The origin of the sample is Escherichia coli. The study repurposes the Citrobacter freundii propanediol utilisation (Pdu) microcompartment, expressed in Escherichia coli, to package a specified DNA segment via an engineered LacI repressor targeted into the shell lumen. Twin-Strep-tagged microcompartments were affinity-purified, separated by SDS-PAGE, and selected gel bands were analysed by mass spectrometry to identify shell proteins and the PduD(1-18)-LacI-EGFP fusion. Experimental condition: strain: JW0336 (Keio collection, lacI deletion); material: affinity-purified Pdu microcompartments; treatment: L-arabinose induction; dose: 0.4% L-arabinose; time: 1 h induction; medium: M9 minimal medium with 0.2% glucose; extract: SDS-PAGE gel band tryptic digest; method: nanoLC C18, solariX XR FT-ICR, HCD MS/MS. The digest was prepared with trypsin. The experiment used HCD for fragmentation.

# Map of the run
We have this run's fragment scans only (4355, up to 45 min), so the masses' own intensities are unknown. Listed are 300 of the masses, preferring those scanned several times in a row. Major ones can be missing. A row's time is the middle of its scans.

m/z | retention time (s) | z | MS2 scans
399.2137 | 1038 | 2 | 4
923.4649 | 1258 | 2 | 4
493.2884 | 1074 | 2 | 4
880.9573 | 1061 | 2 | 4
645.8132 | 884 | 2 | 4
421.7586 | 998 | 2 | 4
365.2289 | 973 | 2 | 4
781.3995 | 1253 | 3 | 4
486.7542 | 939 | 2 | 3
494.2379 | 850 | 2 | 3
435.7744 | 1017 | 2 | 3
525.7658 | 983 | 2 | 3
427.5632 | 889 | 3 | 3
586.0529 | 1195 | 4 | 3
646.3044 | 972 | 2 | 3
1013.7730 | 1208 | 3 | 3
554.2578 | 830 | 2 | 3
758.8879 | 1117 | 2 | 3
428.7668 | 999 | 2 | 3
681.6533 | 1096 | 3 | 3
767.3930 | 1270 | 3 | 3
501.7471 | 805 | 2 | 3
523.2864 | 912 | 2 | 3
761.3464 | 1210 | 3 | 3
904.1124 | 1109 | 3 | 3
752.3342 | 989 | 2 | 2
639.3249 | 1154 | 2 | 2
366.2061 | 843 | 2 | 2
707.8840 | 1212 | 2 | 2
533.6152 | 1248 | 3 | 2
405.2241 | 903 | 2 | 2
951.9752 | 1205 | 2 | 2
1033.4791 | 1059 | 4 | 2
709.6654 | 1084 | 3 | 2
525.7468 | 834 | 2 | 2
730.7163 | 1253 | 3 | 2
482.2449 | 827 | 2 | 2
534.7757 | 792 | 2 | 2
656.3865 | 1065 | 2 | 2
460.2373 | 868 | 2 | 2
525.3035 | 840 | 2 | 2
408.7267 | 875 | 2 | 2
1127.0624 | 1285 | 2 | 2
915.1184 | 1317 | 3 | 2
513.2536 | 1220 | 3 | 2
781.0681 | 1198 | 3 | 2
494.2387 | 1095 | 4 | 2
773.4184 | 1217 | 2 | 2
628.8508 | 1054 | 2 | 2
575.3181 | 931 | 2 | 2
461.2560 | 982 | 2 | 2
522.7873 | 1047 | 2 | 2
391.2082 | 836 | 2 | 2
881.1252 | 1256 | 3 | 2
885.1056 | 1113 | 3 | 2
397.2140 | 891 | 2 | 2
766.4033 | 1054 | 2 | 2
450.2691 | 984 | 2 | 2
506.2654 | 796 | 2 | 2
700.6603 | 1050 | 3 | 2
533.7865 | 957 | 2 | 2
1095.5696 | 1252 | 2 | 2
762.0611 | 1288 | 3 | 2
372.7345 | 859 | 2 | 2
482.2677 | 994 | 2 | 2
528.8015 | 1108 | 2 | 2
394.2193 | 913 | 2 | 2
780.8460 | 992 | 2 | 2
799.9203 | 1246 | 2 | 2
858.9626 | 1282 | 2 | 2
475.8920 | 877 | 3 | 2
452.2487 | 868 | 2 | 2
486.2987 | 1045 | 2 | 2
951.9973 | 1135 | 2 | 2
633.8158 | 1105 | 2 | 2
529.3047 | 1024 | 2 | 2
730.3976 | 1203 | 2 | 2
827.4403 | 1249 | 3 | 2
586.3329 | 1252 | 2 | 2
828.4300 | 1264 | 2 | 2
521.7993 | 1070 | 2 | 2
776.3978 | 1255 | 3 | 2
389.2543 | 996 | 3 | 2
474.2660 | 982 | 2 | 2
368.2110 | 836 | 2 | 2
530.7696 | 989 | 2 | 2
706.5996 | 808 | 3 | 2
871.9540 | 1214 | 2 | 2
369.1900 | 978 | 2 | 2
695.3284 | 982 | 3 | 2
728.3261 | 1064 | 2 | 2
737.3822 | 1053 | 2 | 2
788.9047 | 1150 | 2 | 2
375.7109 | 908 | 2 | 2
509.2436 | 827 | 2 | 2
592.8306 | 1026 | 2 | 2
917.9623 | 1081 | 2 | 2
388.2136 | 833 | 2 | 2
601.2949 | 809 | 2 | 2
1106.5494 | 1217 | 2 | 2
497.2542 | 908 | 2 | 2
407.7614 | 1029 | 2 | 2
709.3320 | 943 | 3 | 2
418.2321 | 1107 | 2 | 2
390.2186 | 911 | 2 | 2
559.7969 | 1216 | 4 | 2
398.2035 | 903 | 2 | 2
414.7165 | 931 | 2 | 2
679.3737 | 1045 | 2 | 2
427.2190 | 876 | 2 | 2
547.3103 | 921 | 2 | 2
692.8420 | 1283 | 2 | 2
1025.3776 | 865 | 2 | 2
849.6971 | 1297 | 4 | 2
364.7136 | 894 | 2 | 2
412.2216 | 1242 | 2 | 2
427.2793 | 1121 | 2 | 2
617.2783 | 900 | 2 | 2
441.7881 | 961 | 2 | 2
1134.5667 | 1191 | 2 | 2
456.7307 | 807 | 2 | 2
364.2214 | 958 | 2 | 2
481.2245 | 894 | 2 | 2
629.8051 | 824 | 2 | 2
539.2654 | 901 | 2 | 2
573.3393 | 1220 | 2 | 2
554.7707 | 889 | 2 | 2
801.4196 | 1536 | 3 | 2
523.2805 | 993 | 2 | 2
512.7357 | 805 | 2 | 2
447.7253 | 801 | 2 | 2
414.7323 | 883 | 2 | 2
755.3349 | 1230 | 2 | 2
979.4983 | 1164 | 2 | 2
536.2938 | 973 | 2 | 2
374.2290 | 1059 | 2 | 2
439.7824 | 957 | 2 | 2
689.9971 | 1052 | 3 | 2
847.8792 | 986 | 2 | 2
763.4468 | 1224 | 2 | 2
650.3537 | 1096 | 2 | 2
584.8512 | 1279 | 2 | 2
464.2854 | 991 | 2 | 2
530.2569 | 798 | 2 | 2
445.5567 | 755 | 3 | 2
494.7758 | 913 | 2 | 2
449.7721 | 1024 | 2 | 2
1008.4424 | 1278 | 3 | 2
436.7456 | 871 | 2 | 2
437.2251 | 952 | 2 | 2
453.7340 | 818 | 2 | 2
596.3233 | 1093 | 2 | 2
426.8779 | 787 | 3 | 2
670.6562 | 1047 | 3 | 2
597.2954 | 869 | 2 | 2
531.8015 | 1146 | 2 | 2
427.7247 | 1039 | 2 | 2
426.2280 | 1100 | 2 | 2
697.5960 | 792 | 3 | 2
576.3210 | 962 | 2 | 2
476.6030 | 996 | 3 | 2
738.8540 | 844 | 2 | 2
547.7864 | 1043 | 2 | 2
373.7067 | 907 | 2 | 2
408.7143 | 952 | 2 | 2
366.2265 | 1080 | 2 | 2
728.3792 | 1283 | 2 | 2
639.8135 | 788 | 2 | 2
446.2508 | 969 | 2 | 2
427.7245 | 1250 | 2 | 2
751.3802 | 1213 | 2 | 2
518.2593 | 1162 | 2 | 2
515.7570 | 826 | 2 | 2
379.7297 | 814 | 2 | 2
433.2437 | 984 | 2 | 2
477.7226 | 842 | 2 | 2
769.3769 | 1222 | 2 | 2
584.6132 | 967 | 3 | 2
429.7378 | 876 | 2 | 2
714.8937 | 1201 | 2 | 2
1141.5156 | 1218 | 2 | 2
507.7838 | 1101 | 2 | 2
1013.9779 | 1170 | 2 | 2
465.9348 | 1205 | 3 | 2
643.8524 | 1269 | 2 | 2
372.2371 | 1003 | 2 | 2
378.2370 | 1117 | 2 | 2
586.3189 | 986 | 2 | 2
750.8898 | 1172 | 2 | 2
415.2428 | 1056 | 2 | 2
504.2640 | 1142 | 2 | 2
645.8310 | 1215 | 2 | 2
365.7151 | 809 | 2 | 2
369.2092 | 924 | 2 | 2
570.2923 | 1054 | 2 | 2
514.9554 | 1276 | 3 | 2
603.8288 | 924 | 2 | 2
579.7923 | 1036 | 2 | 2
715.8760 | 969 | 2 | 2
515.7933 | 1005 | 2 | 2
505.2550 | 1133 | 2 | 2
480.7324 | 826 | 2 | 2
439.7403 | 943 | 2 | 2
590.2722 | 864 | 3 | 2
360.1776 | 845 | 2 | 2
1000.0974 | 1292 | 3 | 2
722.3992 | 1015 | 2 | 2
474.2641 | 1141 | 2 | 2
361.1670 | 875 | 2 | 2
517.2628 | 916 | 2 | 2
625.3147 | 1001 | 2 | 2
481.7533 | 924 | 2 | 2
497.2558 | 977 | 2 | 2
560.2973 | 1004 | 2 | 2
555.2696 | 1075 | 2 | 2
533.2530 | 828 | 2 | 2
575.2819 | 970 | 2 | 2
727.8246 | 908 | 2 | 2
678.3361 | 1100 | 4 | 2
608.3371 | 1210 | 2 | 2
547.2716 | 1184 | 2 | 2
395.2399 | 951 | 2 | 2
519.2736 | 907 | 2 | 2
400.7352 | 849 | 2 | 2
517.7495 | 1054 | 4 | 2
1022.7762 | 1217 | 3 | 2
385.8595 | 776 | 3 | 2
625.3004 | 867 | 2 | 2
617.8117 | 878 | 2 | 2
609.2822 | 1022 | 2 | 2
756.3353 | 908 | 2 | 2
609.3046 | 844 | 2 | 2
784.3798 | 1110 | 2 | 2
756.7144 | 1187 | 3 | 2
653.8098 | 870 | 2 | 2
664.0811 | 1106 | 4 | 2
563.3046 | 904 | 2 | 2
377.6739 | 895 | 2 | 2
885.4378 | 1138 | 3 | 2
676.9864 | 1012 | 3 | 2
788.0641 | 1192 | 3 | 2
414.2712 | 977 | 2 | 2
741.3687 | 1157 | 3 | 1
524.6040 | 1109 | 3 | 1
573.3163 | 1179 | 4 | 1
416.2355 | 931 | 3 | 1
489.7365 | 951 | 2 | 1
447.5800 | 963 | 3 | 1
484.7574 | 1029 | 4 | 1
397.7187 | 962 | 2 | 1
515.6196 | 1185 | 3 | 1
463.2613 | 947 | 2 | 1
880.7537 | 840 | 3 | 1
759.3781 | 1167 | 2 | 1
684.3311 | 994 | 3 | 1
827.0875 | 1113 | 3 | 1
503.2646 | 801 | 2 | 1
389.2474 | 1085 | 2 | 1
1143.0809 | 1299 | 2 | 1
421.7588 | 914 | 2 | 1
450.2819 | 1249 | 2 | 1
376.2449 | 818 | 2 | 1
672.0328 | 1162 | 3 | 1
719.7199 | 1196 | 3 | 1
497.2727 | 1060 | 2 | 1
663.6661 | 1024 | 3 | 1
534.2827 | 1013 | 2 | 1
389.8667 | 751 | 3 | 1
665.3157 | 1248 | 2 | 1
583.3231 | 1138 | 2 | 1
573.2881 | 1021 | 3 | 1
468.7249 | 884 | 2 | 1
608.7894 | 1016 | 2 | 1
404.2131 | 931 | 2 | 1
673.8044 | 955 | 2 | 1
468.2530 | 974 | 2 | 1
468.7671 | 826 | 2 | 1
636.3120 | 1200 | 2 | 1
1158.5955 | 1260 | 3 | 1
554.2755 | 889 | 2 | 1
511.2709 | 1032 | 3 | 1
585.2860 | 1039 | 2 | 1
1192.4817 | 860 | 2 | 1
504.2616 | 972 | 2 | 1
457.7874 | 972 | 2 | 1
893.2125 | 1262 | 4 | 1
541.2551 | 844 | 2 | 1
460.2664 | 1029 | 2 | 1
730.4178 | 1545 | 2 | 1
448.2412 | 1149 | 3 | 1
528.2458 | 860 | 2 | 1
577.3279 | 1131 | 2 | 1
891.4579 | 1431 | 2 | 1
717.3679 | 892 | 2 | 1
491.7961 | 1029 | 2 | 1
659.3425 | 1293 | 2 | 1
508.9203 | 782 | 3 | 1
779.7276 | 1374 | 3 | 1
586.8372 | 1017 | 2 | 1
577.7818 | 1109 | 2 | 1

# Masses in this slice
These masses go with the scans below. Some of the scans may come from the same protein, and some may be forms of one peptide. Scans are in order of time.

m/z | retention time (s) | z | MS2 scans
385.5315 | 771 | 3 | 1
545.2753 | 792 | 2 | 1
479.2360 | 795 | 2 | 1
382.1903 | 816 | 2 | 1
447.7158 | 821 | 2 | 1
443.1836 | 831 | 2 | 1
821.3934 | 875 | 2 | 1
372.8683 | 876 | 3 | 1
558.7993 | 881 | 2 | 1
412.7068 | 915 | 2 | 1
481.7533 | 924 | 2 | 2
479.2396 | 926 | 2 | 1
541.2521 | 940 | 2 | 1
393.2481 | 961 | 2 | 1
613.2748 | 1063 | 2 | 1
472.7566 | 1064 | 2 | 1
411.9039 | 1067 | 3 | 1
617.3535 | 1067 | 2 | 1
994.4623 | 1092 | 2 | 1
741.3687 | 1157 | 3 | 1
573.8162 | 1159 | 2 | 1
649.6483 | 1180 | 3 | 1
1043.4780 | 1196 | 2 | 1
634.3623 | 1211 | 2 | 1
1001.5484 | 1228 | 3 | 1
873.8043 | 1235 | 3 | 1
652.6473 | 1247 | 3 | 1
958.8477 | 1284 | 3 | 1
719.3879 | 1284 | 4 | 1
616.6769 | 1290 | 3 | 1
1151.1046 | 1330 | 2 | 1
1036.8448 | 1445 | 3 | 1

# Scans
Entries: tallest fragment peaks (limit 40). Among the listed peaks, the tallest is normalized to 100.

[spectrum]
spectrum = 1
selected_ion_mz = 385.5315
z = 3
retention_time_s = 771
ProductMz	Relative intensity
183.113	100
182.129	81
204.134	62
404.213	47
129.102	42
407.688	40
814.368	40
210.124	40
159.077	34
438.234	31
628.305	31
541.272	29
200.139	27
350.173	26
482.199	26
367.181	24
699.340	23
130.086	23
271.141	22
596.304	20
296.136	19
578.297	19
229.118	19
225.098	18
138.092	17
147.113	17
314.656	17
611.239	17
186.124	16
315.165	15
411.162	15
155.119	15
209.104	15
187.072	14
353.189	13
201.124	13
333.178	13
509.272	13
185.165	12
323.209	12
Peak annotations: y1-H2O 129.102, y1-NH3 130.086, y1 147.113, internal AS 159.077, y2-H2O 186.124, internal DA 187.072, a2 200.139, internal ID-CO 201.124, y2 204.134, internal HA 209.104, b2-H2O 210.124, internal SH 225.098, internal ID 229.118, y5^2+ 271.141, internal ASH 296.136, y6^2+ 314.656, y3-H2O 315.165, b3-H2O 323.209, y3 333.178, y7^2+ 350.173, b7-H2O^2+ 367.181, y4 404.213, y8^2+ 407.688, internal DASH 411.162, b4-H2O 438.234, b5-H2O 509.272, y5 541.272, b6-H2O 596.304, y6 628.305, y7 699.340, y8 814.368
First choice: QVIDASHAEGK, secure
Protein: Phosphoenolpyruvate-protein phosphotransferase (ptsI, P08839)

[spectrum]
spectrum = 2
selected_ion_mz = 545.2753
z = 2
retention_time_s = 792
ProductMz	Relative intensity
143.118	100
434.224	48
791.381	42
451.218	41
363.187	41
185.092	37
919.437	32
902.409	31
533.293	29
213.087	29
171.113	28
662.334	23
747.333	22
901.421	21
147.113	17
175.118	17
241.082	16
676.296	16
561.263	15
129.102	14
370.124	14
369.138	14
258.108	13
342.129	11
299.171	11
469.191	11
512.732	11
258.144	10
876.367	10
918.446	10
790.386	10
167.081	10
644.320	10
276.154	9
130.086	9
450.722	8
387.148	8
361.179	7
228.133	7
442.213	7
Peak annotations: y1-H2O 129.102, y1-NH3 130.086, a2 143.118, y1 147.113, b2 171.113, internal VQ 228.133, internal QE 258.108, y2-H2O 258.144, y2 276.154, b3 299.171, y3 363.187, internal QEQ[+0.9840]-H2O 369.138, internal QEQ[+0.9840] 387.148, y4 434.224, y8-H2O^2+ 451.218, y5 533.293, y6-H2O 644.320, y6 662.334, y7 791.381, y8-H2O 901.421, y8-NH3 902.409, y8 919.437
First choice: AVQEQ[+0.9840]VASEK, secure
Protein: Phosphoenolpyruvate-protein phosphotransferase (ptsI, P08839)

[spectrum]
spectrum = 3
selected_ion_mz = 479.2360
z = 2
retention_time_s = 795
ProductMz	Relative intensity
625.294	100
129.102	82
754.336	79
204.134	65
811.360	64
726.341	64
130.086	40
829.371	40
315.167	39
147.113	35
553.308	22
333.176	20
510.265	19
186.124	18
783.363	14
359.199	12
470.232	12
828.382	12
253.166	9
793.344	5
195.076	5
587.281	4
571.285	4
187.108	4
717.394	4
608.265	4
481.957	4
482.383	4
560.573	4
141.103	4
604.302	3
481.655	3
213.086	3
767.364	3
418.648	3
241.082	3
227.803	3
Peak annotations: y1-H2O 129.102, y1-NH3 130.086, y1 147.113, y2-H2O 186.124, y2-NH3 187.108, y2 204.134, a2 213.086, b2 241.082, y3-H2O 315.167, y3 333.176, y6^2+ 359.199, precursor-H2O^2+ 470.232, b4 510.265, y5-NH3 587.281, y5 604.302, b5-NH3 608.265, b5 625.294, y6 717.394, a6 726.341, b6 754.336, a7 783.363, b7-H2O 793.344, b7 811.360
First choice: [-17.0265]-QELRDEGK, secure
Protein: Phosphoenolpyruvate-protein phosphotransferase (ptsI, P08839)

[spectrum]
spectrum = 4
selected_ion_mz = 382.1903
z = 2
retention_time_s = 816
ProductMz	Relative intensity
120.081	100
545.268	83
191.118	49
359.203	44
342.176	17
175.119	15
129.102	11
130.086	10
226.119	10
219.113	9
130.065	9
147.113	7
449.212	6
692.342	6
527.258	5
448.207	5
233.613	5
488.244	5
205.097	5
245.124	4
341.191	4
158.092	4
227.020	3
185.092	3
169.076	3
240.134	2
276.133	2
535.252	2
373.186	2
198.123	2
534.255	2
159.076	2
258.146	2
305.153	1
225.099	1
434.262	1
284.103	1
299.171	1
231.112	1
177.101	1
Peak annotations: immonium F 120.081, y1-NH3 158.092, y1 175.119, internal FG-CO 177.101, internal PS 185.092, a2 191.118, internal FG 205.097, b2 219.113, y2-NH3 245.124, b3 276.133, y3-H2O 341.191, y3-NH3 342.176, y3 359.203, precursor-H2O^2+ 373.186, y4 488.244, y5-H2O 527.258, y5 545.268, y6 692.342
First choice: AFGEPSR, secure
Protein: Putative Lon protease homolog (ycbZ, P75867)

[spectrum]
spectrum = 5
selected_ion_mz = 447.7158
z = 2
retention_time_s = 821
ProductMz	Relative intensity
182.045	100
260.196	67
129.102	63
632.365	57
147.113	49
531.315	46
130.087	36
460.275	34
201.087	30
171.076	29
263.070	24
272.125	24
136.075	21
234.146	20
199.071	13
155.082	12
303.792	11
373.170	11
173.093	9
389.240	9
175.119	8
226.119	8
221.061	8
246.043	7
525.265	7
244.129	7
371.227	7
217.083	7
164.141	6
Peak annotations: y1-H2O 129.102, y1-NH3 130.087, y1 147.113, internal TA-H2O 155.082, internal TA 173.093, b2-CH4SO 199.071, internal AE 201.087, internal TAA-H2O 226.119, internal TAA 244.129, y2 260.196, b2 263.070, internal AAE 272.125, y3-H2O 371.227, internal TAAE 373.170, y3 389.240, y4 460.275, y5 531.315, y6 632.365
First choice: DM[+15.9949]TAAELK, secure
Protein: Aspartate--tRNA ligase (aspS, Q8XCI7)

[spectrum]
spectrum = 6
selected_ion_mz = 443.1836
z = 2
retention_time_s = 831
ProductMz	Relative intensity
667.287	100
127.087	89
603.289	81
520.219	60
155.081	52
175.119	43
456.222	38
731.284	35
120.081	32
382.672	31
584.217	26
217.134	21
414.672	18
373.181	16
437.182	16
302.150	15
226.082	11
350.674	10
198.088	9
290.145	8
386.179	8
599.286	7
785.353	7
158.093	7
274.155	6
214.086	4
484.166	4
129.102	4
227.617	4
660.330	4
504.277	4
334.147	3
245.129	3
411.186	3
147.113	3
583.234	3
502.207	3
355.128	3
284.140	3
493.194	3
Peak annotations: immonium F 120.081, a2 127.087, b2 155.081, y1-NH3 158.093, y1 175.119, internal PF-CO 217.134, internal PF 245.129, a3 274.155, b3-H2O 284.140, y2 290.145, b3 302.150, y3-CH4SO 373.181, y6-CH4SO^2+ 382.672, precursor-CH4SO^2+ 411.186, y6^2+ 414.672, y3 437.182, y4-CH4SO 520.219, y4 584.217, y5-CH4SO 667.287, y5 731.284
First choice: GPFM[+15.9949]M[+15.9949]DR, secure
Protein: Threonine--tRNA ligase (thrS, Q8XE27)

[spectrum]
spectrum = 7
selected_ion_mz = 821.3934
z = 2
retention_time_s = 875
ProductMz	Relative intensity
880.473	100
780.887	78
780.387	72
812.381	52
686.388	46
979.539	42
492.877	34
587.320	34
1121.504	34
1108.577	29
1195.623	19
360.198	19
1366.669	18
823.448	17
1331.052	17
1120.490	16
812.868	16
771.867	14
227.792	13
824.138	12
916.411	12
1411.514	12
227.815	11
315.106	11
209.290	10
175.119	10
Peak annotations: y1 175.119, b3-H2O 315.106, y4 360.198, y6 587.320, y7 686.388, precursor-H2O^2+ 812.381, precursor-NH3^2+ 812.868, y8 823.448, y9 880.473, y10 979.539, y11 1108.577, y12 1195.623, y14 1366.669
First choice: QM[+15.9949]GNSEVGHVNLGAGR, secure
Protein: 2,3-bisphosphoglycerate-independent phosphoglycerate mutase (gpmI, Q8XDE9)

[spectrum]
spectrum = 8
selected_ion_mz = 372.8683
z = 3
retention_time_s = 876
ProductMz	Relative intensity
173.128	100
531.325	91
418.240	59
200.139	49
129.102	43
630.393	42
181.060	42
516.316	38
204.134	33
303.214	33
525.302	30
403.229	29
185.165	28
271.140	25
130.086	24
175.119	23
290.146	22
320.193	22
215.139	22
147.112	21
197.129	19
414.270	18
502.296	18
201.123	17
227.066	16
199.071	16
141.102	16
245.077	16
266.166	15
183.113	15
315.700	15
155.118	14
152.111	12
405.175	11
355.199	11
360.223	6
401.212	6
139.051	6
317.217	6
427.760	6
Peak annotations: y1-H2O 129.102, y1-NH3 130.086, y1 147.112, y2^2+ 152.111, b2-H2O 227.066, b2 245.077, y4^2+ 266.166, y2 303.214, y5^2+ 315.700, y3-NH3 401.212, y3 418.240, y7-H2O^2+ 427.760, y4 531.325, y5 630.393
First choice: EDEIVIDRK, secure
Protein: Phosphoenolpyruvate-protein phosphotransferase (ptsI, P08839)

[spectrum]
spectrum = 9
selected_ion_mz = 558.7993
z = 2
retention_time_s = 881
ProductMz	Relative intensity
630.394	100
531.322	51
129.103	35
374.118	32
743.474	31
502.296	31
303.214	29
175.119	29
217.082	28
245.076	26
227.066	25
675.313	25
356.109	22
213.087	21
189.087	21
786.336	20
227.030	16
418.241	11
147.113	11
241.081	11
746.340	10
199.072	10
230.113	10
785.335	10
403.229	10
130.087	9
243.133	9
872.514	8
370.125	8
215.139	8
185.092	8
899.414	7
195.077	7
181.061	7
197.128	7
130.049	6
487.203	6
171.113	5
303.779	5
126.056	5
Same neutral mass as scan 8, in a different charge state and at about the same time. Shared peaks include scan 8's b2, y1, y2, y3, y4 and y5.
Peak annotations: y1-H2O 129.103, y1-NH3 130.087, y1 147.113, internal EI-CO 215.139, a2 217.082, b2-H2O 227.066, internal EI 243.133, b2 245.076, y2 303.214, b3-H2O 356.109, b3 374.118, y3 418.241, b4 487.203, y4 531.322, y5 630.394, y6 743.474, y7 872.514
First choice: EDEIVIDRK, secure
Protein: Phosphoenolpyruvate-protein phosphotransferase (ptsI, P08839)

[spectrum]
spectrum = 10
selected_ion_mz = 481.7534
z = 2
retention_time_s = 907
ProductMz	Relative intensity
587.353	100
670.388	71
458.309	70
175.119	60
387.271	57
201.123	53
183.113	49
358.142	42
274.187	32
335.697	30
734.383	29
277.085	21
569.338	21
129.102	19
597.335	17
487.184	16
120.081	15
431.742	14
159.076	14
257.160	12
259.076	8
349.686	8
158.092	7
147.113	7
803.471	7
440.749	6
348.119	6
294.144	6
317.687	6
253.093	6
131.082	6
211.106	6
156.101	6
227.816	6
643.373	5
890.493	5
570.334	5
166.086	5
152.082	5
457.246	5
Peak annotations: y1-NH3 158.092, y1 175.119, a2 201.123, b2-H2O 211.106, y2-NH3 257.160, internal M[+15.9949]E-H2O 259.076, y2 274.187, internal M[+15.9949]E 277.085, internal M[+15.9949]EA 348.119, b3-H2O 358.142, y3 387.271, y4 458.309, b4-H2O 487.184, y5-H2O 569.338, y5 587.353, y6-CH4SO 670.388, y6 734.383
First choice: EVM[+15.9949]EALVR, secure
Protein: Aspartate--tRNA ligase (aspS, Q8XCI7)

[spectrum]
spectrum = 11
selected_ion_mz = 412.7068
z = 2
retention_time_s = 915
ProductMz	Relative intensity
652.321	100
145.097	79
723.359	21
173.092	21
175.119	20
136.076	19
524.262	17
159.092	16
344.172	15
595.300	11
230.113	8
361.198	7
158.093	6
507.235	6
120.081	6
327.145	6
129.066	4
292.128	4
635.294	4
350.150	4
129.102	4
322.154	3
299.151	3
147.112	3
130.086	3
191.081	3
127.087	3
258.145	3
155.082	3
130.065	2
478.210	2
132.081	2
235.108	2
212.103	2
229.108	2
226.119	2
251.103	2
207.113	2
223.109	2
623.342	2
Peak annotations: internal AG 129.066, immonium Y 136.076, a2 145.097, b2-H2O 155.082, y1-NH3 158.093, immonium W 159.092, b2 173.092, y1 175.119, internal AY-CO 207.113, b3-H2O 212.103, b3 230.113, internal AY 235.108, internal GAY 292.128, internal YW-CO 322.154, y2-NH3 344.172, internal YW 350.150, y2 361.198, internal GAYW 478.210, y3-NH3 507.235, y3 524.262, y4 595.300, y5-NH3 635.294, y5 652.321, y6 723.359
First choice: TAGAYWR, secure
Protein: Threonine--tRNA ligase (thrS, Q8XE27)

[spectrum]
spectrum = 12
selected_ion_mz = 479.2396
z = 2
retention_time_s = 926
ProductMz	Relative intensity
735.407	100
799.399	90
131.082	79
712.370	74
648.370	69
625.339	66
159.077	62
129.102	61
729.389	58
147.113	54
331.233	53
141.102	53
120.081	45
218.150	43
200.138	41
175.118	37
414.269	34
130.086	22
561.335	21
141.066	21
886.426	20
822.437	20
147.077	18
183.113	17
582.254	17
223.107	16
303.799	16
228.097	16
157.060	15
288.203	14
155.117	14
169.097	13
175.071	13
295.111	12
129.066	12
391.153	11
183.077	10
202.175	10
Peak annotations: immonium F 120.081, y1-H2O 129.102, y1-NH3 130.086, a2 131.082, b2-H2O 141.066, internal SS-CO 147.077, y1 147.113, internal SS-H2O 157.060, b2 159.077, internal SS 175.071, y2-H2O 200.138, y2 218.150, b3-H2O 228.097, internal FM[+15.9949] 295.111, y3 331.233, y4-CH4SO 414.269, y5-CH4SO 561.335, y5 625.339, y6-CH4SO 648.370, y6 712.370, y7-CH4SO 735.407, y7 799.399, y8-CH4SO 822.437, y8 886.426
First choice: ASSSFM[+15.9949]LAK, secure
Protein: Putative Lon protease homolog (ycbZ, P75867)

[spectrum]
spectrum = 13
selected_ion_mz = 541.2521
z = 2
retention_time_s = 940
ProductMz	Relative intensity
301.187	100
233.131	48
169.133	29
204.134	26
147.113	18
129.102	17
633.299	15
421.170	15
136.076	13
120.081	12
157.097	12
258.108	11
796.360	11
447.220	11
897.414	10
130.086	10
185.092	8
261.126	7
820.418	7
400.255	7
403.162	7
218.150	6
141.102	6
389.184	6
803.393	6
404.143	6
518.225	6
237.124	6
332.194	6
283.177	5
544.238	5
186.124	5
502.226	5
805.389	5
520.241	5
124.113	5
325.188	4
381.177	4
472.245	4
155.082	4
Peak annotations: y1-H2O 129.102, y1-NH3 130.086, immonium Y 136.076, y1 147.113, a2 157.097, b2 185.092, y2 218.150, y3 332.194, y4 447.220, y5 633.299, y6 796.360, y7 897.414
First choice: SPTYWN[+0.9840]NAK, probable; SPTYWNN[+0.9840]AK, outside chance
Too few site-determining ions to place the modification firmly.
Protein: Periplasmic oligopeptide-binding protein OppA (oppA, P23843)

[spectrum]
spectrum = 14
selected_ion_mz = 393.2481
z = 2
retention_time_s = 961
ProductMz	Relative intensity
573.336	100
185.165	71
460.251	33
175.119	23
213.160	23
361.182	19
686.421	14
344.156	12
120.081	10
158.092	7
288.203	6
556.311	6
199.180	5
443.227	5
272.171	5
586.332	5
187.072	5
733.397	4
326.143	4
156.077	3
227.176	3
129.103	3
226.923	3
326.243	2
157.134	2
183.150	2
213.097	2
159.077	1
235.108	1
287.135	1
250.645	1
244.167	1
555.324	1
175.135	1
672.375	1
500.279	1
Peak annotations: y1-NH3 158.092, internal GE-CO 159.077, y1 175.119, a2 185.165, internal GE 187.072, internal IL-CO 199.180, b2 213.160, internal IL 227.176, y2-NH3 287.135, b3 326.243, y3-NH3 344.156, y3 361.182, y4-NH3 443.227, y4 460.251, y5-H2O 555.324, y5-NH3 556.311, y5 573.336, y6 686.421
First choice: VILVGER, secure
Protein: Putative Lon protease homolog (ycbZ, P75867)

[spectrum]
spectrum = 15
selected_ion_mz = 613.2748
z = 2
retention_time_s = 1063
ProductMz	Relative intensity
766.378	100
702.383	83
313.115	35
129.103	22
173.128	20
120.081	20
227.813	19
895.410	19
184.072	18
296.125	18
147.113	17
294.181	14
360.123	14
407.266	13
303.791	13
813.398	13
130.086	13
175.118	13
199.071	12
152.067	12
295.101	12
Peak annotations: immonium F 120.081, y1-H2O 129.103, y1-NH3 130.086, y1 147.113, b3-H2O 184.072, y2 294.181, b4-H2O 313.115, internal PM[+15.9949]D 360.123, y3 407.266, y6-CH4SO 702.383, y6 766.378, y7 895.410
First choice: GGSEEPM[+15.9949]DLFK, secure
Protein: Oligopeptidase A (prlC, P27298)

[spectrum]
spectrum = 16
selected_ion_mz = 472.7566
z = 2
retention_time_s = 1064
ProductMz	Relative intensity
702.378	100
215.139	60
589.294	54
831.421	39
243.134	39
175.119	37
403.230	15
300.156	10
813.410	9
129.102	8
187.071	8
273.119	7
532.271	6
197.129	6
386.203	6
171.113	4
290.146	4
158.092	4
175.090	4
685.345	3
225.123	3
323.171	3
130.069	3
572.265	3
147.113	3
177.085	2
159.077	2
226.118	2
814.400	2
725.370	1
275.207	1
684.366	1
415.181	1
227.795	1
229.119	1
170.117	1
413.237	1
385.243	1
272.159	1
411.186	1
Peak annotations: y1-NH3 158.092, internal GE-CO 159.077, internal LG 171.113, y1 175.119, internal GE 187.071, a2 215.139, b2-H2O 225.123, internal ID 229.119, b2 243.134, y2-NH3 273.119, y2 290.146, internal ELG 300.156, a4 385.243, y3-NH3 386.203, y3 403.230, b4 413.237, internal GEID 415.181, y4 532.271, y5-NH3 572.265, y5 589.294, y6-H2O 684.366, y6-NH3 685.345, y6 702.378, y7-H2O 813.410, y7-NH3 814.400, y7 831.421
First choice: IELGEIDR, secure
Protein: Enterobactin synthase component F (entF, Q8XBV9)

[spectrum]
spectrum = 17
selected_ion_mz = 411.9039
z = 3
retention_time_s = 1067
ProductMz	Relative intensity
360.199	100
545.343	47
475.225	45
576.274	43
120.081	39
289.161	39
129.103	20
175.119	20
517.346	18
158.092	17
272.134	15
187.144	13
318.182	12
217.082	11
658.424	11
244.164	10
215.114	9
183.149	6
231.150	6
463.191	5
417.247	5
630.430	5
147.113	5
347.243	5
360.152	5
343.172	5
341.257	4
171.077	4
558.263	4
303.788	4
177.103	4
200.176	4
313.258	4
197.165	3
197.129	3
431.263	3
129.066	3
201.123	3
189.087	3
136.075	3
Peak annotations: immonium F 120.081, internal AG 129.066, y1-NH3 158.092, y1 175.119, internal TD-CO 189.087, a2 200.176, y2-NH3 215.114, internal TD 217.082, y3-NH3 272.134, y3 289.161, a3 313.258, internal LGF 318.182, b3 341.257, y4-NH3 343.172, y4 360.199, internal VLGF 417.247, internal LGFI 431.263, y5 475.225, a5 517.346, b5 545.343, y6-H2O 558.263, y6 576.274, a6 630.430, b6 658.424
First choice: KVLGFITDAGGR, secure
Protein: Phosphoenolpyruvate-protein phosphotransferase (ptsI, P08839)

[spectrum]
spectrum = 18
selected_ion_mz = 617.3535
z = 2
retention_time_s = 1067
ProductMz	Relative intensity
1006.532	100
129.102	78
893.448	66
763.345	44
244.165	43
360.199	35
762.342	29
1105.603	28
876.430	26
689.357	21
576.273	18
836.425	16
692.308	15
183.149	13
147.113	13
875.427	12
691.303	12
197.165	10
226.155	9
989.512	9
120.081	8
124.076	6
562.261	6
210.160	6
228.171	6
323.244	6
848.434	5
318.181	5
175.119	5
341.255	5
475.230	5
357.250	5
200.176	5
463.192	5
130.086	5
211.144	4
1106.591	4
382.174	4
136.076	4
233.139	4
The same neutral mass as scan 17, in a different charge state and at about the same time. Shared peaks include that scan's b3, y1, y4, y5 and y6.
Peak annotations: immonium F 120.081, y1 175.119, a2 200.176, b2-H2O 210.160, b2-NH3 211.144, b2 228.171, internal LGF 318.181, b3-H2O 323.244, b3 341.255, y4 360.199, y5 475.230, y6 576.273, y7 689.357, y8 836.425, y9 893.448, y10-NH3 989.512, y10 1006.532, y11 1105.603
First choice: KVLGFITDAGGR, secure
Protein: Phosphoenolpyruvate-protein phosphotransferase (ptsI, P08839)

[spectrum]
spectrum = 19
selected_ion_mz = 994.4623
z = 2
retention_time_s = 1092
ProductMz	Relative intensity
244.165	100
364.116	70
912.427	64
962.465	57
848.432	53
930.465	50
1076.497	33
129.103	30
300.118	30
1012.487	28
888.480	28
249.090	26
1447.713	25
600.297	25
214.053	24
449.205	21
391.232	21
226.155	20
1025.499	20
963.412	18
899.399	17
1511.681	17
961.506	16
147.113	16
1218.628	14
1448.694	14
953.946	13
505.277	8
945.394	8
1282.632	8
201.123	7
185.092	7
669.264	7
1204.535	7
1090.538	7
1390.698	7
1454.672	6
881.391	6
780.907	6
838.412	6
Peak annotations: y1-H2O 129.103, y1 147.113, b2-CH4SO 185.092, y2-H2O 226.155, y2 244.165, b2 249.090, b3-CH4SO 300.118, b3 364.116, y3 391.232, y4 505.277, internal PYM[+15.9949]NF 669.264, y7-CH4SO 848.432, y7 912.427, b9-H2O 945.394, y8-CH4SO 961.506, precursor-CH4SO^2+ 962.465, b9 963.412, b10-CH4SO 1012.487, y8 1025.499, b10 1076.497, y10 1282.632, y12-CH4SO 1390.698, y13-CH4SO 1447.713
First choice: TM[+15.9949]DIGGDKELPYM[+15.9949]NFPK, secure
Protein: Phosphoenolpyruvate-protein phosphotransferase (ptsI, P08839)

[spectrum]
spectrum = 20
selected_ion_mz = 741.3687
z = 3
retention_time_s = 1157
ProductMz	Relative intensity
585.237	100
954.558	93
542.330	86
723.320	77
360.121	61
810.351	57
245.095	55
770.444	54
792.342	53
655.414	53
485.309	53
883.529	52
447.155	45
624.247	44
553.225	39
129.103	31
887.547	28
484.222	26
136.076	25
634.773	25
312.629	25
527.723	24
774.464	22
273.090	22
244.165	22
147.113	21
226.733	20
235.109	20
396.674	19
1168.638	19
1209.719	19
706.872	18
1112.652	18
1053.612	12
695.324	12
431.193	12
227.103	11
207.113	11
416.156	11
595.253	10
Peak annotations: y1-H2O 129.103, immonium Y 136.076, y1 147.113, internal PM[+15.9949] 245.095, b5^2+ 312.629, internal PM[+15.9949]D 360.121, b7-H2O^2+ 396.674, b3 416.156, internal VSPM[+15.9949] 431.193, internal SPM[+15.9949]D 447.155, y5 485.309, b9^2+ 527.723, y6 542.330, b10^2+ 585.237, b5 624.247, b11^2+ 634.773, y7 655.414, a6 695.324, y14^2+ 706.872, b6 723.320, y8 770.444, b7-H2O 792.342, b7 810.351, y9 883.529, y10 954.558, y11 1053.612, y12 1168.638
First choice: HYDHAVSPM[+15.9949]DVALDIGPGLAK, secure
Protein: Threonine--tRNA ligase (thrS, Q8XE27)

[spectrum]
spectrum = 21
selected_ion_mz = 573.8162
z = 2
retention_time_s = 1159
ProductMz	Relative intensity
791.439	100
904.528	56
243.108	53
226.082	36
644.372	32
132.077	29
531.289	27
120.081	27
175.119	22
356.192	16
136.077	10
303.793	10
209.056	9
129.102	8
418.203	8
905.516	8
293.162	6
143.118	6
Peak annotations: immonium F 120.081, y1 175.119, b2-NH3 226.082, b2 243.108, b3 356.192, y3 418.203, y4 531.289, y5 644.372, y6 791.439, y7 904.528
First choice: NQIFLINER, secure
Protein: Polyphosphate kinase (ppk, P0A7B2)

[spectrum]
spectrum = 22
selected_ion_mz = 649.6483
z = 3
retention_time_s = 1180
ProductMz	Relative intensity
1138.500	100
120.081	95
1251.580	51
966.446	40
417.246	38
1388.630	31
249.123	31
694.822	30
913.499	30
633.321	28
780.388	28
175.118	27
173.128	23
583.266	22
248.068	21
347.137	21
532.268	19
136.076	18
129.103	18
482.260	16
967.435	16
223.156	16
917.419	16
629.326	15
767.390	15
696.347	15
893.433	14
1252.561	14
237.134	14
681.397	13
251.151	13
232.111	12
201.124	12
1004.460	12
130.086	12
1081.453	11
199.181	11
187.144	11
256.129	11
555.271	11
Peak annotations: immonium F 120.081, a2 173.128, y1 175.118, b2 201.124, internal HI-CO 223.156, internal VH 237.134, internal SC[+57.0215] 248.068, internal FT 249.123, internal HI 251.151, internal SC[+57.0215]V 347.137, y3 417.246, y4 532.268, y5 633.321, y12^2+ 694.822, b6 696.347, y6 780.388, y16^2+ 917.419, y8 966.446, y10 1138.500, y11 1251.580, y12 1388.630
First choice: ISC[+57.0215]VVHIGDGEFTDIER, secure
Protein: Putative Lon protease homolog (ycbZ, P75867)

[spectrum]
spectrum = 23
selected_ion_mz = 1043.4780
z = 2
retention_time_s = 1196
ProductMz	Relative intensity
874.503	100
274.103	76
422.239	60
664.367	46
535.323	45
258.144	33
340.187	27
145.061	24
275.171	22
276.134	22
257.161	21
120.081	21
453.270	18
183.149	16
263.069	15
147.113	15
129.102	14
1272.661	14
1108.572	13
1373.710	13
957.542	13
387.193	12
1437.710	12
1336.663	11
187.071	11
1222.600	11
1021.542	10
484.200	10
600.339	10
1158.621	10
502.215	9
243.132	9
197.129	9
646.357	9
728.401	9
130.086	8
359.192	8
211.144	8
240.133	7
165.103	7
Peak annotations: immonium F 120.081, y1-H2O 129.102, y1-NH3 130.086, b2 145.061, y1 147.113, internal PI-CO 183.149, internal GE 187.071, internal PI 211.144, internal EI 243.132, y2-H2O 257.161, y2-NH3 258.144, internal DM[+15.9949] 263.069, b3 274.103, y2 275.171, internal FQ 276.134, internal PIE 340.187, y3 422.239, internal PIEL 453.270, b5-H2O 484.200, b5 502.215, y4 535.323, internal PIELF 600.339, y5-H2O 646.357, y5 664.367, internal PIELFQ 728.401, y7 874.503, y8-CH4SO 957.542, y8 1021.542, y9 1108.572, y10-CH4SO 1158.621, y11-CH4SO 1272.661, y11 1336.663, y12-CH4SO 1373.710, y12 1437.710
First choice: SGEIDM[+15.9949]TNNSM[+15.9949]PIELFQK, secure
Protein: Periplasmic oligopeptide-binding protein OppA (oppA, P23843)

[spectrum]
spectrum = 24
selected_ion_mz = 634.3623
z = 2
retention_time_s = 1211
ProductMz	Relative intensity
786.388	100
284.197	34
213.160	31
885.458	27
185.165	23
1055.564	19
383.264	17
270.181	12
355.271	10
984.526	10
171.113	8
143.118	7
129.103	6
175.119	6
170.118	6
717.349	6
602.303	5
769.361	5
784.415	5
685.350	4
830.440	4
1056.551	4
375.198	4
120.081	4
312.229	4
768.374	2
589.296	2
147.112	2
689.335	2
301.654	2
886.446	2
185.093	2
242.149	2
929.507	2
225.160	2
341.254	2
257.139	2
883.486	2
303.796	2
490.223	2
Peak annotations: internal VA-CO 143.118, internal VA 171.113, y1 175.119, internal PS 185.093, a2 185.165, b2 213.160, internal VAV 270.181, b3 284.197, a4 355.271, b4 383.264, y5 602.303, y6 689.335, y7-H2O 768.374, y7-NH3 769.361, y7 786.388, y8 885.458, y9 984.526, y10 1055.564
First choice: LVAVVPSPSWGR, secure
Protein: Oligopeptidase A (prlC, P27298)

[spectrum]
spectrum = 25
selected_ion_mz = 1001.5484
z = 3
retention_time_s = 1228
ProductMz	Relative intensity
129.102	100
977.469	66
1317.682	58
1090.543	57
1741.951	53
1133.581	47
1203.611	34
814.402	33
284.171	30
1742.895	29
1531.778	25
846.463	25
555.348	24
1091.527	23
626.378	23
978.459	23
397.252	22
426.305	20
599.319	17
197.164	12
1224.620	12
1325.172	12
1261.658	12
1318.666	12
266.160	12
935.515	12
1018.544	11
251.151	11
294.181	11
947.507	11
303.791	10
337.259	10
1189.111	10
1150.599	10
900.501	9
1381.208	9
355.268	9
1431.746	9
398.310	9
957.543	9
Peak annotations: y1-H2O 129.102, y2-H2O 266.160, y2 284.171, b3-H2O 337.259, b3 355.268, y3 397.252, a4 398.310, b4 426.305, b5 555.348, y5 599.319, b6 626.378, y7 814.402, b8 846.463, b17^2+ 900.501, y16^2+ 935.515, b9 947.507, y8 977.469, b10 1018.544, y9 1090.543, b11 1133.581, y21^2+ 1189.111, y10 1203.611, y22^2+ 1224.620, b12 1261.658, y11 1317.682, y25^2+ 1381.208, y13 1531.778, y15 1741.951
First choice: KLLAEAGYTADKPLTINLLYNTSDLHK, secure
Protein: Periplasmic oligopeptide-binding protein OppA (oppA, P23843)

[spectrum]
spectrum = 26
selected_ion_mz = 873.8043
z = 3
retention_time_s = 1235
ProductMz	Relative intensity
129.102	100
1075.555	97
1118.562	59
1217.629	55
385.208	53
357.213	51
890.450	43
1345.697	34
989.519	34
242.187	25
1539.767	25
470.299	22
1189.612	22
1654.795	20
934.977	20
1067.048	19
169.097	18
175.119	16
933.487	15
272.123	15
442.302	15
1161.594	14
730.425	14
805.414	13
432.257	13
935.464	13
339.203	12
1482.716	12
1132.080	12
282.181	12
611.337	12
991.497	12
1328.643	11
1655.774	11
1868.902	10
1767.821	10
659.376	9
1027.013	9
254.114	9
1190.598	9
Peak annotations: internal PA 169.097, y1 175.119, b2 242.187, internal LPA 282.181, b3-H2O 339.203, b3 357.213, y4 432.257, a4 442.302, b4 470.299, internal PAITLD 611.337, y6 659.376, y7 730.425, y8 890.450, y17^2+ 934.977, y9 989.519, y18^2+ 991.497, y20-NH3^2+ 1067.048, y20^2+ 1075.555, y10 1118.562, y22^2+ 1189.612, y11 1217.629, y12 1345.697, y14 1539.767, y15 1654.795
First choice: LKDLPAITLDGHQVEVC[+57.0215]ANIGTVR, secure
Protein: Phosphoenolpyruvate-protein phosphotransferase (ptsI, P08839)

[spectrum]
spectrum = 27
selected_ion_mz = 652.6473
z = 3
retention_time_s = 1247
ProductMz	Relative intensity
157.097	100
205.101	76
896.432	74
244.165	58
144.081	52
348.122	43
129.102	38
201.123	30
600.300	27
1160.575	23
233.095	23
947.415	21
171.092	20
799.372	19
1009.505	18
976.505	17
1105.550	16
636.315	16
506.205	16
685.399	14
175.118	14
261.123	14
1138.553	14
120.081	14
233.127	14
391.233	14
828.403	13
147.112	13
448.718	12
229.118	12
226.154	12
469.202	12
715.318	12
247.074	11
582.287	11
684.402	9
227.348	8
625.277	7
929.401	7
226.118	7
Compared with scan 19, this peptide measures about 31.99 Da lighter. Shared peaks include scan 19's y1, y2 and y3.
Peak annotations: immonium F 120.081, y1-H2O 129.102, y1 147.112, internal DI-CO 201.123, a2 205.101, y2-H2O 226.154, internal DI 229.118, b2 233.095, internal PY-CO 233.127, y2 244.165, internal MD 247.074, internal PY 261.123, b3 348.122, y3 391.233, y7^2+ 448.718, internal PYMN 506.205, y5 636.315, y6 799.372, y7 896.432, b9-H2O 929.401, b9 947.415, y8 1009.505, y9 1138.553
First choice: TMDIGGDKELPYMNFPK, secure
Protein: Phosphoenolpyruvate-protein phosphotransferase (ptsI, P08839)

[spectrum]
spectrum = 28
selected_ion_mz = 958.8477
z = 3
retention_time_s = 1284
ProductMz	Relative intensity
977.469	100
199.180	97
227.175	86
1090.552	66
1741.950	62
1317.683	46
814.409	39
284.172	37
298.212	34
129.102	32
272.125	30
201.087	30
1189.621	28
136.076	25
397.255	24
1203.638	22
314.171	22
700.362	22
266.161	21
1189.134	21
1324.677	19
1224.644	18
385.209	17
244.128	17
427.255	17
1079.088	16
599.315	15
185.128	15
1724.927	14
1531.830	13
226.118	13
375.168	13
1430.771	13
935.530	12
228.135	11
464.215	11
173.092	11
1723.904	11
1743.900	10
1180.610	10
Relative to scan 25, the neutral mass is about 128.10 Da lighter. The peaks in common include scan 25's y7, y8, y9, y11, y15, y16^2+, y21^2+ and y22^2+. Moved by the same mass: scan 25's b4 to 298.212 (b3 here), b5 to 427.255 (b4 here).
Peak annotations: y1-H2O 129.102, immonium Y 136.076, internal TA 173.092, internal LA 185.128, a2 199.180, internal AE 201.087, b2 227.175, internal IN 228.135, internal DK 244.128, y2-H2O 266.161, internal AEA 272.125, y2 284.172, b3 298.212, internal LAE 314.171, internal LAEA 385.209, y3 397.255, b4 427.255, y5 599.315, y6 700.362, y7 814.409, y16^2+ 935.530, y8 977.469, y19^2+ 1079.088, y9 1090.552, y21-NH3^2+ 1180.610, y21^2+ 1189.134, y10 1203.638, y22^2+ 1224.644, y11 1317.683, y24^2+ 1324.677, y12 1430.771, y13 1531.830, y15-NH3 1724.927, y15 1741.950
First choice: LLAEAGYTADKPLTINLLYNTSDLHK, secure
Protein: Periplasmic oligopeptide-binding protein OppA (oppA, P23843)

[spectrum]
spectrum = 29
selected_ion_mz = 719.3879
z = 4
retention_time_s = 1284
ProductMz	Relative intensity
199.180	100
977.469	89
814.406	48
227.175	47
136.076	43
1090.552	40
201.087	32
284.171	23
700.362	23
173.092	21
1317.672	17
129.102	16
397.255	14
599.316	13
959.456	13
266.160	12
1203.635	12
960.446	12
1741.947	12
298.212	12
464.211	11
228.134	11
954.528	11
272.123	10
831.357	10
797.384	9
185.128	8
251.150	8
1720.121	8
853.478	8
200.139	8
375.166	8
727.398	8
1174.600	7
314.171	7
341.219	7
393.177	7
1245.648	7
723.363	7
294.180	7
The same neutral mass as scan 28, at another charge and at about the same time. Recurring here: that scan's y5, y6, y7, y8, y9, y10, y11 and y15.
Peak annotations: y1-H2O 129.102, immonium Y 136.076, internal TA 173.092, internal LA 185.128, a2 199.180, internal IN-CO 200.139, internal AE 201.087, b2 227.175, internal IN 228.134, internal LH 251.150, y2-H2O 266.160, internal AEA 272.123, y2 284.171, b3 298.212, internal LAE 314.171, internal INL 341.219, internal AGYT 393.177, y3 397.255, y5 599.316, y6 700.362, y7-NH3 797.384, y7 814.406, y8-H2O 959.456, y8-NH3 960.446, y8 977.469, y9 1090.552, y10 1203.635, y11 1317.672, y15 1741.947
First choice: LLAEAGYTADKPLTINLLYNTSDLHK, probable
Protein: Periplasmic oligopeptide-binding protein OppA (oppA, P23843)

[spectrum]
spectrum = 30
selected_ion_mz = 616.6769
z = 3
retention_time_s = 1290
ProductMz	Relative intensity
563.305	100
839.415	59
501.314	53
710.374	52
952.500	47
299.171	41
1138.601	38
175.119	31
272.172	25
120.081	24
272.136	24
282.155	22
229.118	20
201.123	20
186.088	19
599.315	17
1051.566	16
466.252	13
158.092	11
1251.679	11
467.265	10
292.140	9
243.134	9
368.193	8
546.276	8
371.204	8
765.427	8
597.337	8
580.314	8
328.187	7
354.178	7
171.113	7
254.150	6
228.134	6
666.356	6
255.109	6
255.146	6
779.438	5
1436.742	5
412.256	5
Peak annotations: immonium F 120.081, y1-NH3 158.092, b2 171.113, y1 175.119, internal GQ 186.088, internal LS 201.123, internal IN 228.134, internal IE 243.134, y2-NH3 255.146, y2 272.172, y5^2+ 282.155, internal PGH 292.140, b3 299.171, b4 412.256, y4 466.252, y5-NH3 546.276, y5 563.305, b6-NH3 580.314, b6 597.337, y6 710.374, b8-H2O 779.438, y7 839.415, y8 952.500, y9 1051.566, y10 1138.601, y11 1251.679
First choice: IGQINALSVIEFPGHPR, secure
Protein: Putative Lon protease homolog (ycbZ, P75867)

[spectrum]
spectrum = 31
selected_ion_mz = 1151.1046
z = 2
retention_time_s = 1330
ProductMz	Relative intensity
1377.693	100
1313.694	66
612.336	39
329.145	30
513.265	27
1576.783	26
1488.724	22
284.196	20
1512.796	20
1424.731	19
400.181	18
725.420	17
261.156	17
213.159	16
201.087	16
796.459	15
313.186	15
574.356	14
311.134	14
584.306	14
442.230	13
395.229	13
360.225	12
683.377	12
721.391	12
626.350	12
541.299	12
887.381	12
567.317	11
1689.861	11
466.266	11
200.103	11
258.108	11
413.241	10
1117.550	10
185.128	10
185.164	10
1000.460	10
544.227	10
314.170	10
Peak annotations: internal LA 185.128, a2 185.164, internal QA 200.103, internal AE 201.087, b2 213.159, internal EQ 258.108, y2 261.156, b3 284.196, internal AEQ-H2O 311.134, internal QAL 313.186, internal LAE 314.170, internal AEQ 329.145, y3 360.225, b4-H2O 395.229, internal AEQA 400.181, b4 413.241, internal LAEQ 442.230, b5 541.299, internal PTTDE 544.227, y5 574.356, b6 612.336, y6 721.391, b7 725.420, b8 796.459, y12-CH4SO 1313.694, y12 1377.693, y13-NH3 1488.724, y14-CH4SO 1512.796, y14 1576.783, y15 1689.861
First choice: VLAEQALAQPTTDELM[+15.9949]TLVNK, secure
Protein: Phosphoenolpyruvate-protein phosphotransferase (ptsI, P08839)

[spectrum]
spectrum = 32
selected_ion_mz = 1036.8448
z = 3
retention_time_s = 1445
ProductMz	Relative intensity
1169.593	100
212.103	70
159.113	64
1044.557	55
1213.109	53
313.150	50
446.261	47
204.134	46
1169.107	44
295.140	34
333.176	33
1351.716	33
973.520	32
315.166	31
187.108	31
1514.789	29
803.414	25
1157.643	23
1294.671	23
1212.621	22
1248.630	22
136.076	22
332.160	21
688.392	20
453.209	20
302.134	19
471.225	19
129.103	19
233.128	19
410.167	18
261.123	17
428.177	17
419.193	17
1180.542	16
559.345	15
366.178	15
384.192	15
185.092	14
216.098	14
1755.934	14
Peak annotations: y1-H2O 129.103, immonium Y 136.076, a2 159.113, internal SP 185.092, b2 187.108, y2 204.134, internal PN 212.103, internal NT 216.098, internal PY-CO 233.128, internal PY 261.123, internal PNT-H2O 295.140, b3 302.134, internal PNT 313.150, y3-H2O 315.166, internal PYA 332.160, y3 333.176, internal ASPY 419.193, internal DPNT 428.177, y4 446.261, y5 559.345, y6 688.392, y7 803.414, y9 973.520, y10 1044.557, y11 1157.643, y13 1351.716, y14 1514.789, y16 1755.934
First choice: SVDPNTASPYASYLQYGHIAGIDEILEGK, secure
Protein: Periplasmic oligopeptide-binding protein OppA (oppA, P23843)

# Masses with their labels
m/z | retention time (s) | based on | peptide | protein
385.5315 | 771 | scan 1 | QVIDASHAEGK | ptsI
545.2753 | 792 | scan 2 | AVQEQ[+0.9840]VASEK | ptsI
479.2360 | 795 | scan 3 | [-17.0265]-QELRDEGK | ptsI
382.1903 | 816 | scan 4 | AFGEPSR | ycbZ
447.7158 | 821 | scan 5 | DM[+15.9949]TAAELK | aspS
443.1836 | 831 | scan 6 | GPFM[+15.9949]M[+15.9949]DR | thrS
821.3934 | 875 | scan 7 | QM[+15.9949]GNSEVGHVNLGAGR | gpmI
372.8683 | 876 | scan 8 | EDEIVIDRK | ptsI
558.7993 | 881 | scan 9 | EDEIVIDRK | ptsI
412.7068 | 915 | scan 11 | TAGAYWR | thrS
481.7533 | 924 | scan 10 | EVM[+15.9949]EALVR | aspS
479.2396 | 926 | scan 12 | ASSSFM[+15.9949]LAK | ycbZ
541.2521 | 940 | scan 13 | SPTYWN[+0.9840]NAK (site uncertain) | oppA
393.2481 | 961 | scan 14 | VILVGER | ycbZ
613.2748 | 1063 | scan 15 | GGSEEPM[+15.9949]DLFK | prlC
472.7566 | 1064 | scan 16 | IELGEIDR | entF
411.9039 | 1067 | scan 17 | KVLGFITDAGGR | ptsI
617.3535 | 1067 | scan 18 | KVLGFITDAGGR | ptsI
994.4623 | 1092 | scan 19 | TM[+15.9949]DIGGDKELPYM[+15.9949]NFPK | ptsI
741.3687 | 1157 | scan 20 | HYDHAVSPM[+15.9949]DVALDIGPGLAK | thrS
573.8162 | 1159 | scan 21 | NQIFLINER | ppk
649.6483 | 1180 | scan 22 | ISC[+57.0215]VVHIGDGEFTDIER | ycbZ
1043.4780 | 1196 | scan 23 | SGEIDM[+15.9949]TNNSM[+15.9949]PIELFQK | oppA
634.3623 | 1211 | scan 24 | LVAVVPSPSWGR | prlC
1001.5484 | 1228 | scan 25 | KLLAEAGYTADKPLTINLLYNTSDLHK | oppA
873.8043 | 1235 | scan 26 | LKDLPAITLDGHQVEVC[+57.0215]ANIGTVR | ptsI
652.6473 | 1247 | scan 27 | TMDIGGDKELPYMNFPK | ptsI
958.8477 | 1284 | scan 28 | LLAEAGYTADKPLTINLLYNTSDLHK | oppA
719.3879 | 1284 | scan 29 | LLAEAGYTADKPLTINLLYNTSDLHK | oppA
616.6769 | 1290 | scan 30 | IGQINALSVIEFPGHPR | ycbZ
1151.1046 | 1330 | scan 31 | VLAEQALAQPTTDELM[+15.9949]TLVNK | ptsI
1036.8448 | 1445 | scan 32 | SVDPNTASPYASYLQYGHIAGIDEILEGK | oppA

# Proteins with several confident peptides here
- Scans 1, 2, 3, 8, 9, 17, 18, 19, 26, 27 and 31: 8 peptides of Phosphoenolpyruvate-protein phosphotransferase (ptsI, P08839). These scans cover residues 21-29, 175-186, 241-250, 256-279, 333-349, 411-418, 487-497 and 547-567 of its 575 residues.
- Scans 4, 12, 14, 22 and 30: 5 peptides of Putative Lon protease homolog (ycbZ, P75867). These scans cover residues 54-62, 204-210 and 349-389 of its 586 residues.
- Scans 5 and 10: 2 peptides of Aspartate--tRNA ligase (aspS, Q8XCI7). These scans cover residues 246-253 and 456-463 of its 590 residues.
- Scans 6, 11 and 20: 3 peptides of Threonine--tRNA ligase (thrS, Q8XE27). These scans cover residues 13-33, 201-207 and 295-301 of its 642 residues.
- Scans 13, 23, 25, 28, 29 and 32: 5 peptides of Periplasmic oligopeptide-binding protein OppA (oppA, P23843). These scans cover residues 126-154, 233-241, 264-281 and 372-398 of its 543 residues.
- Scans 15 and 24: 2 peptides of Oligopeptidase A (prlC, P27298). These scans cover residues 583-594 and 650-660 of its 680 residues.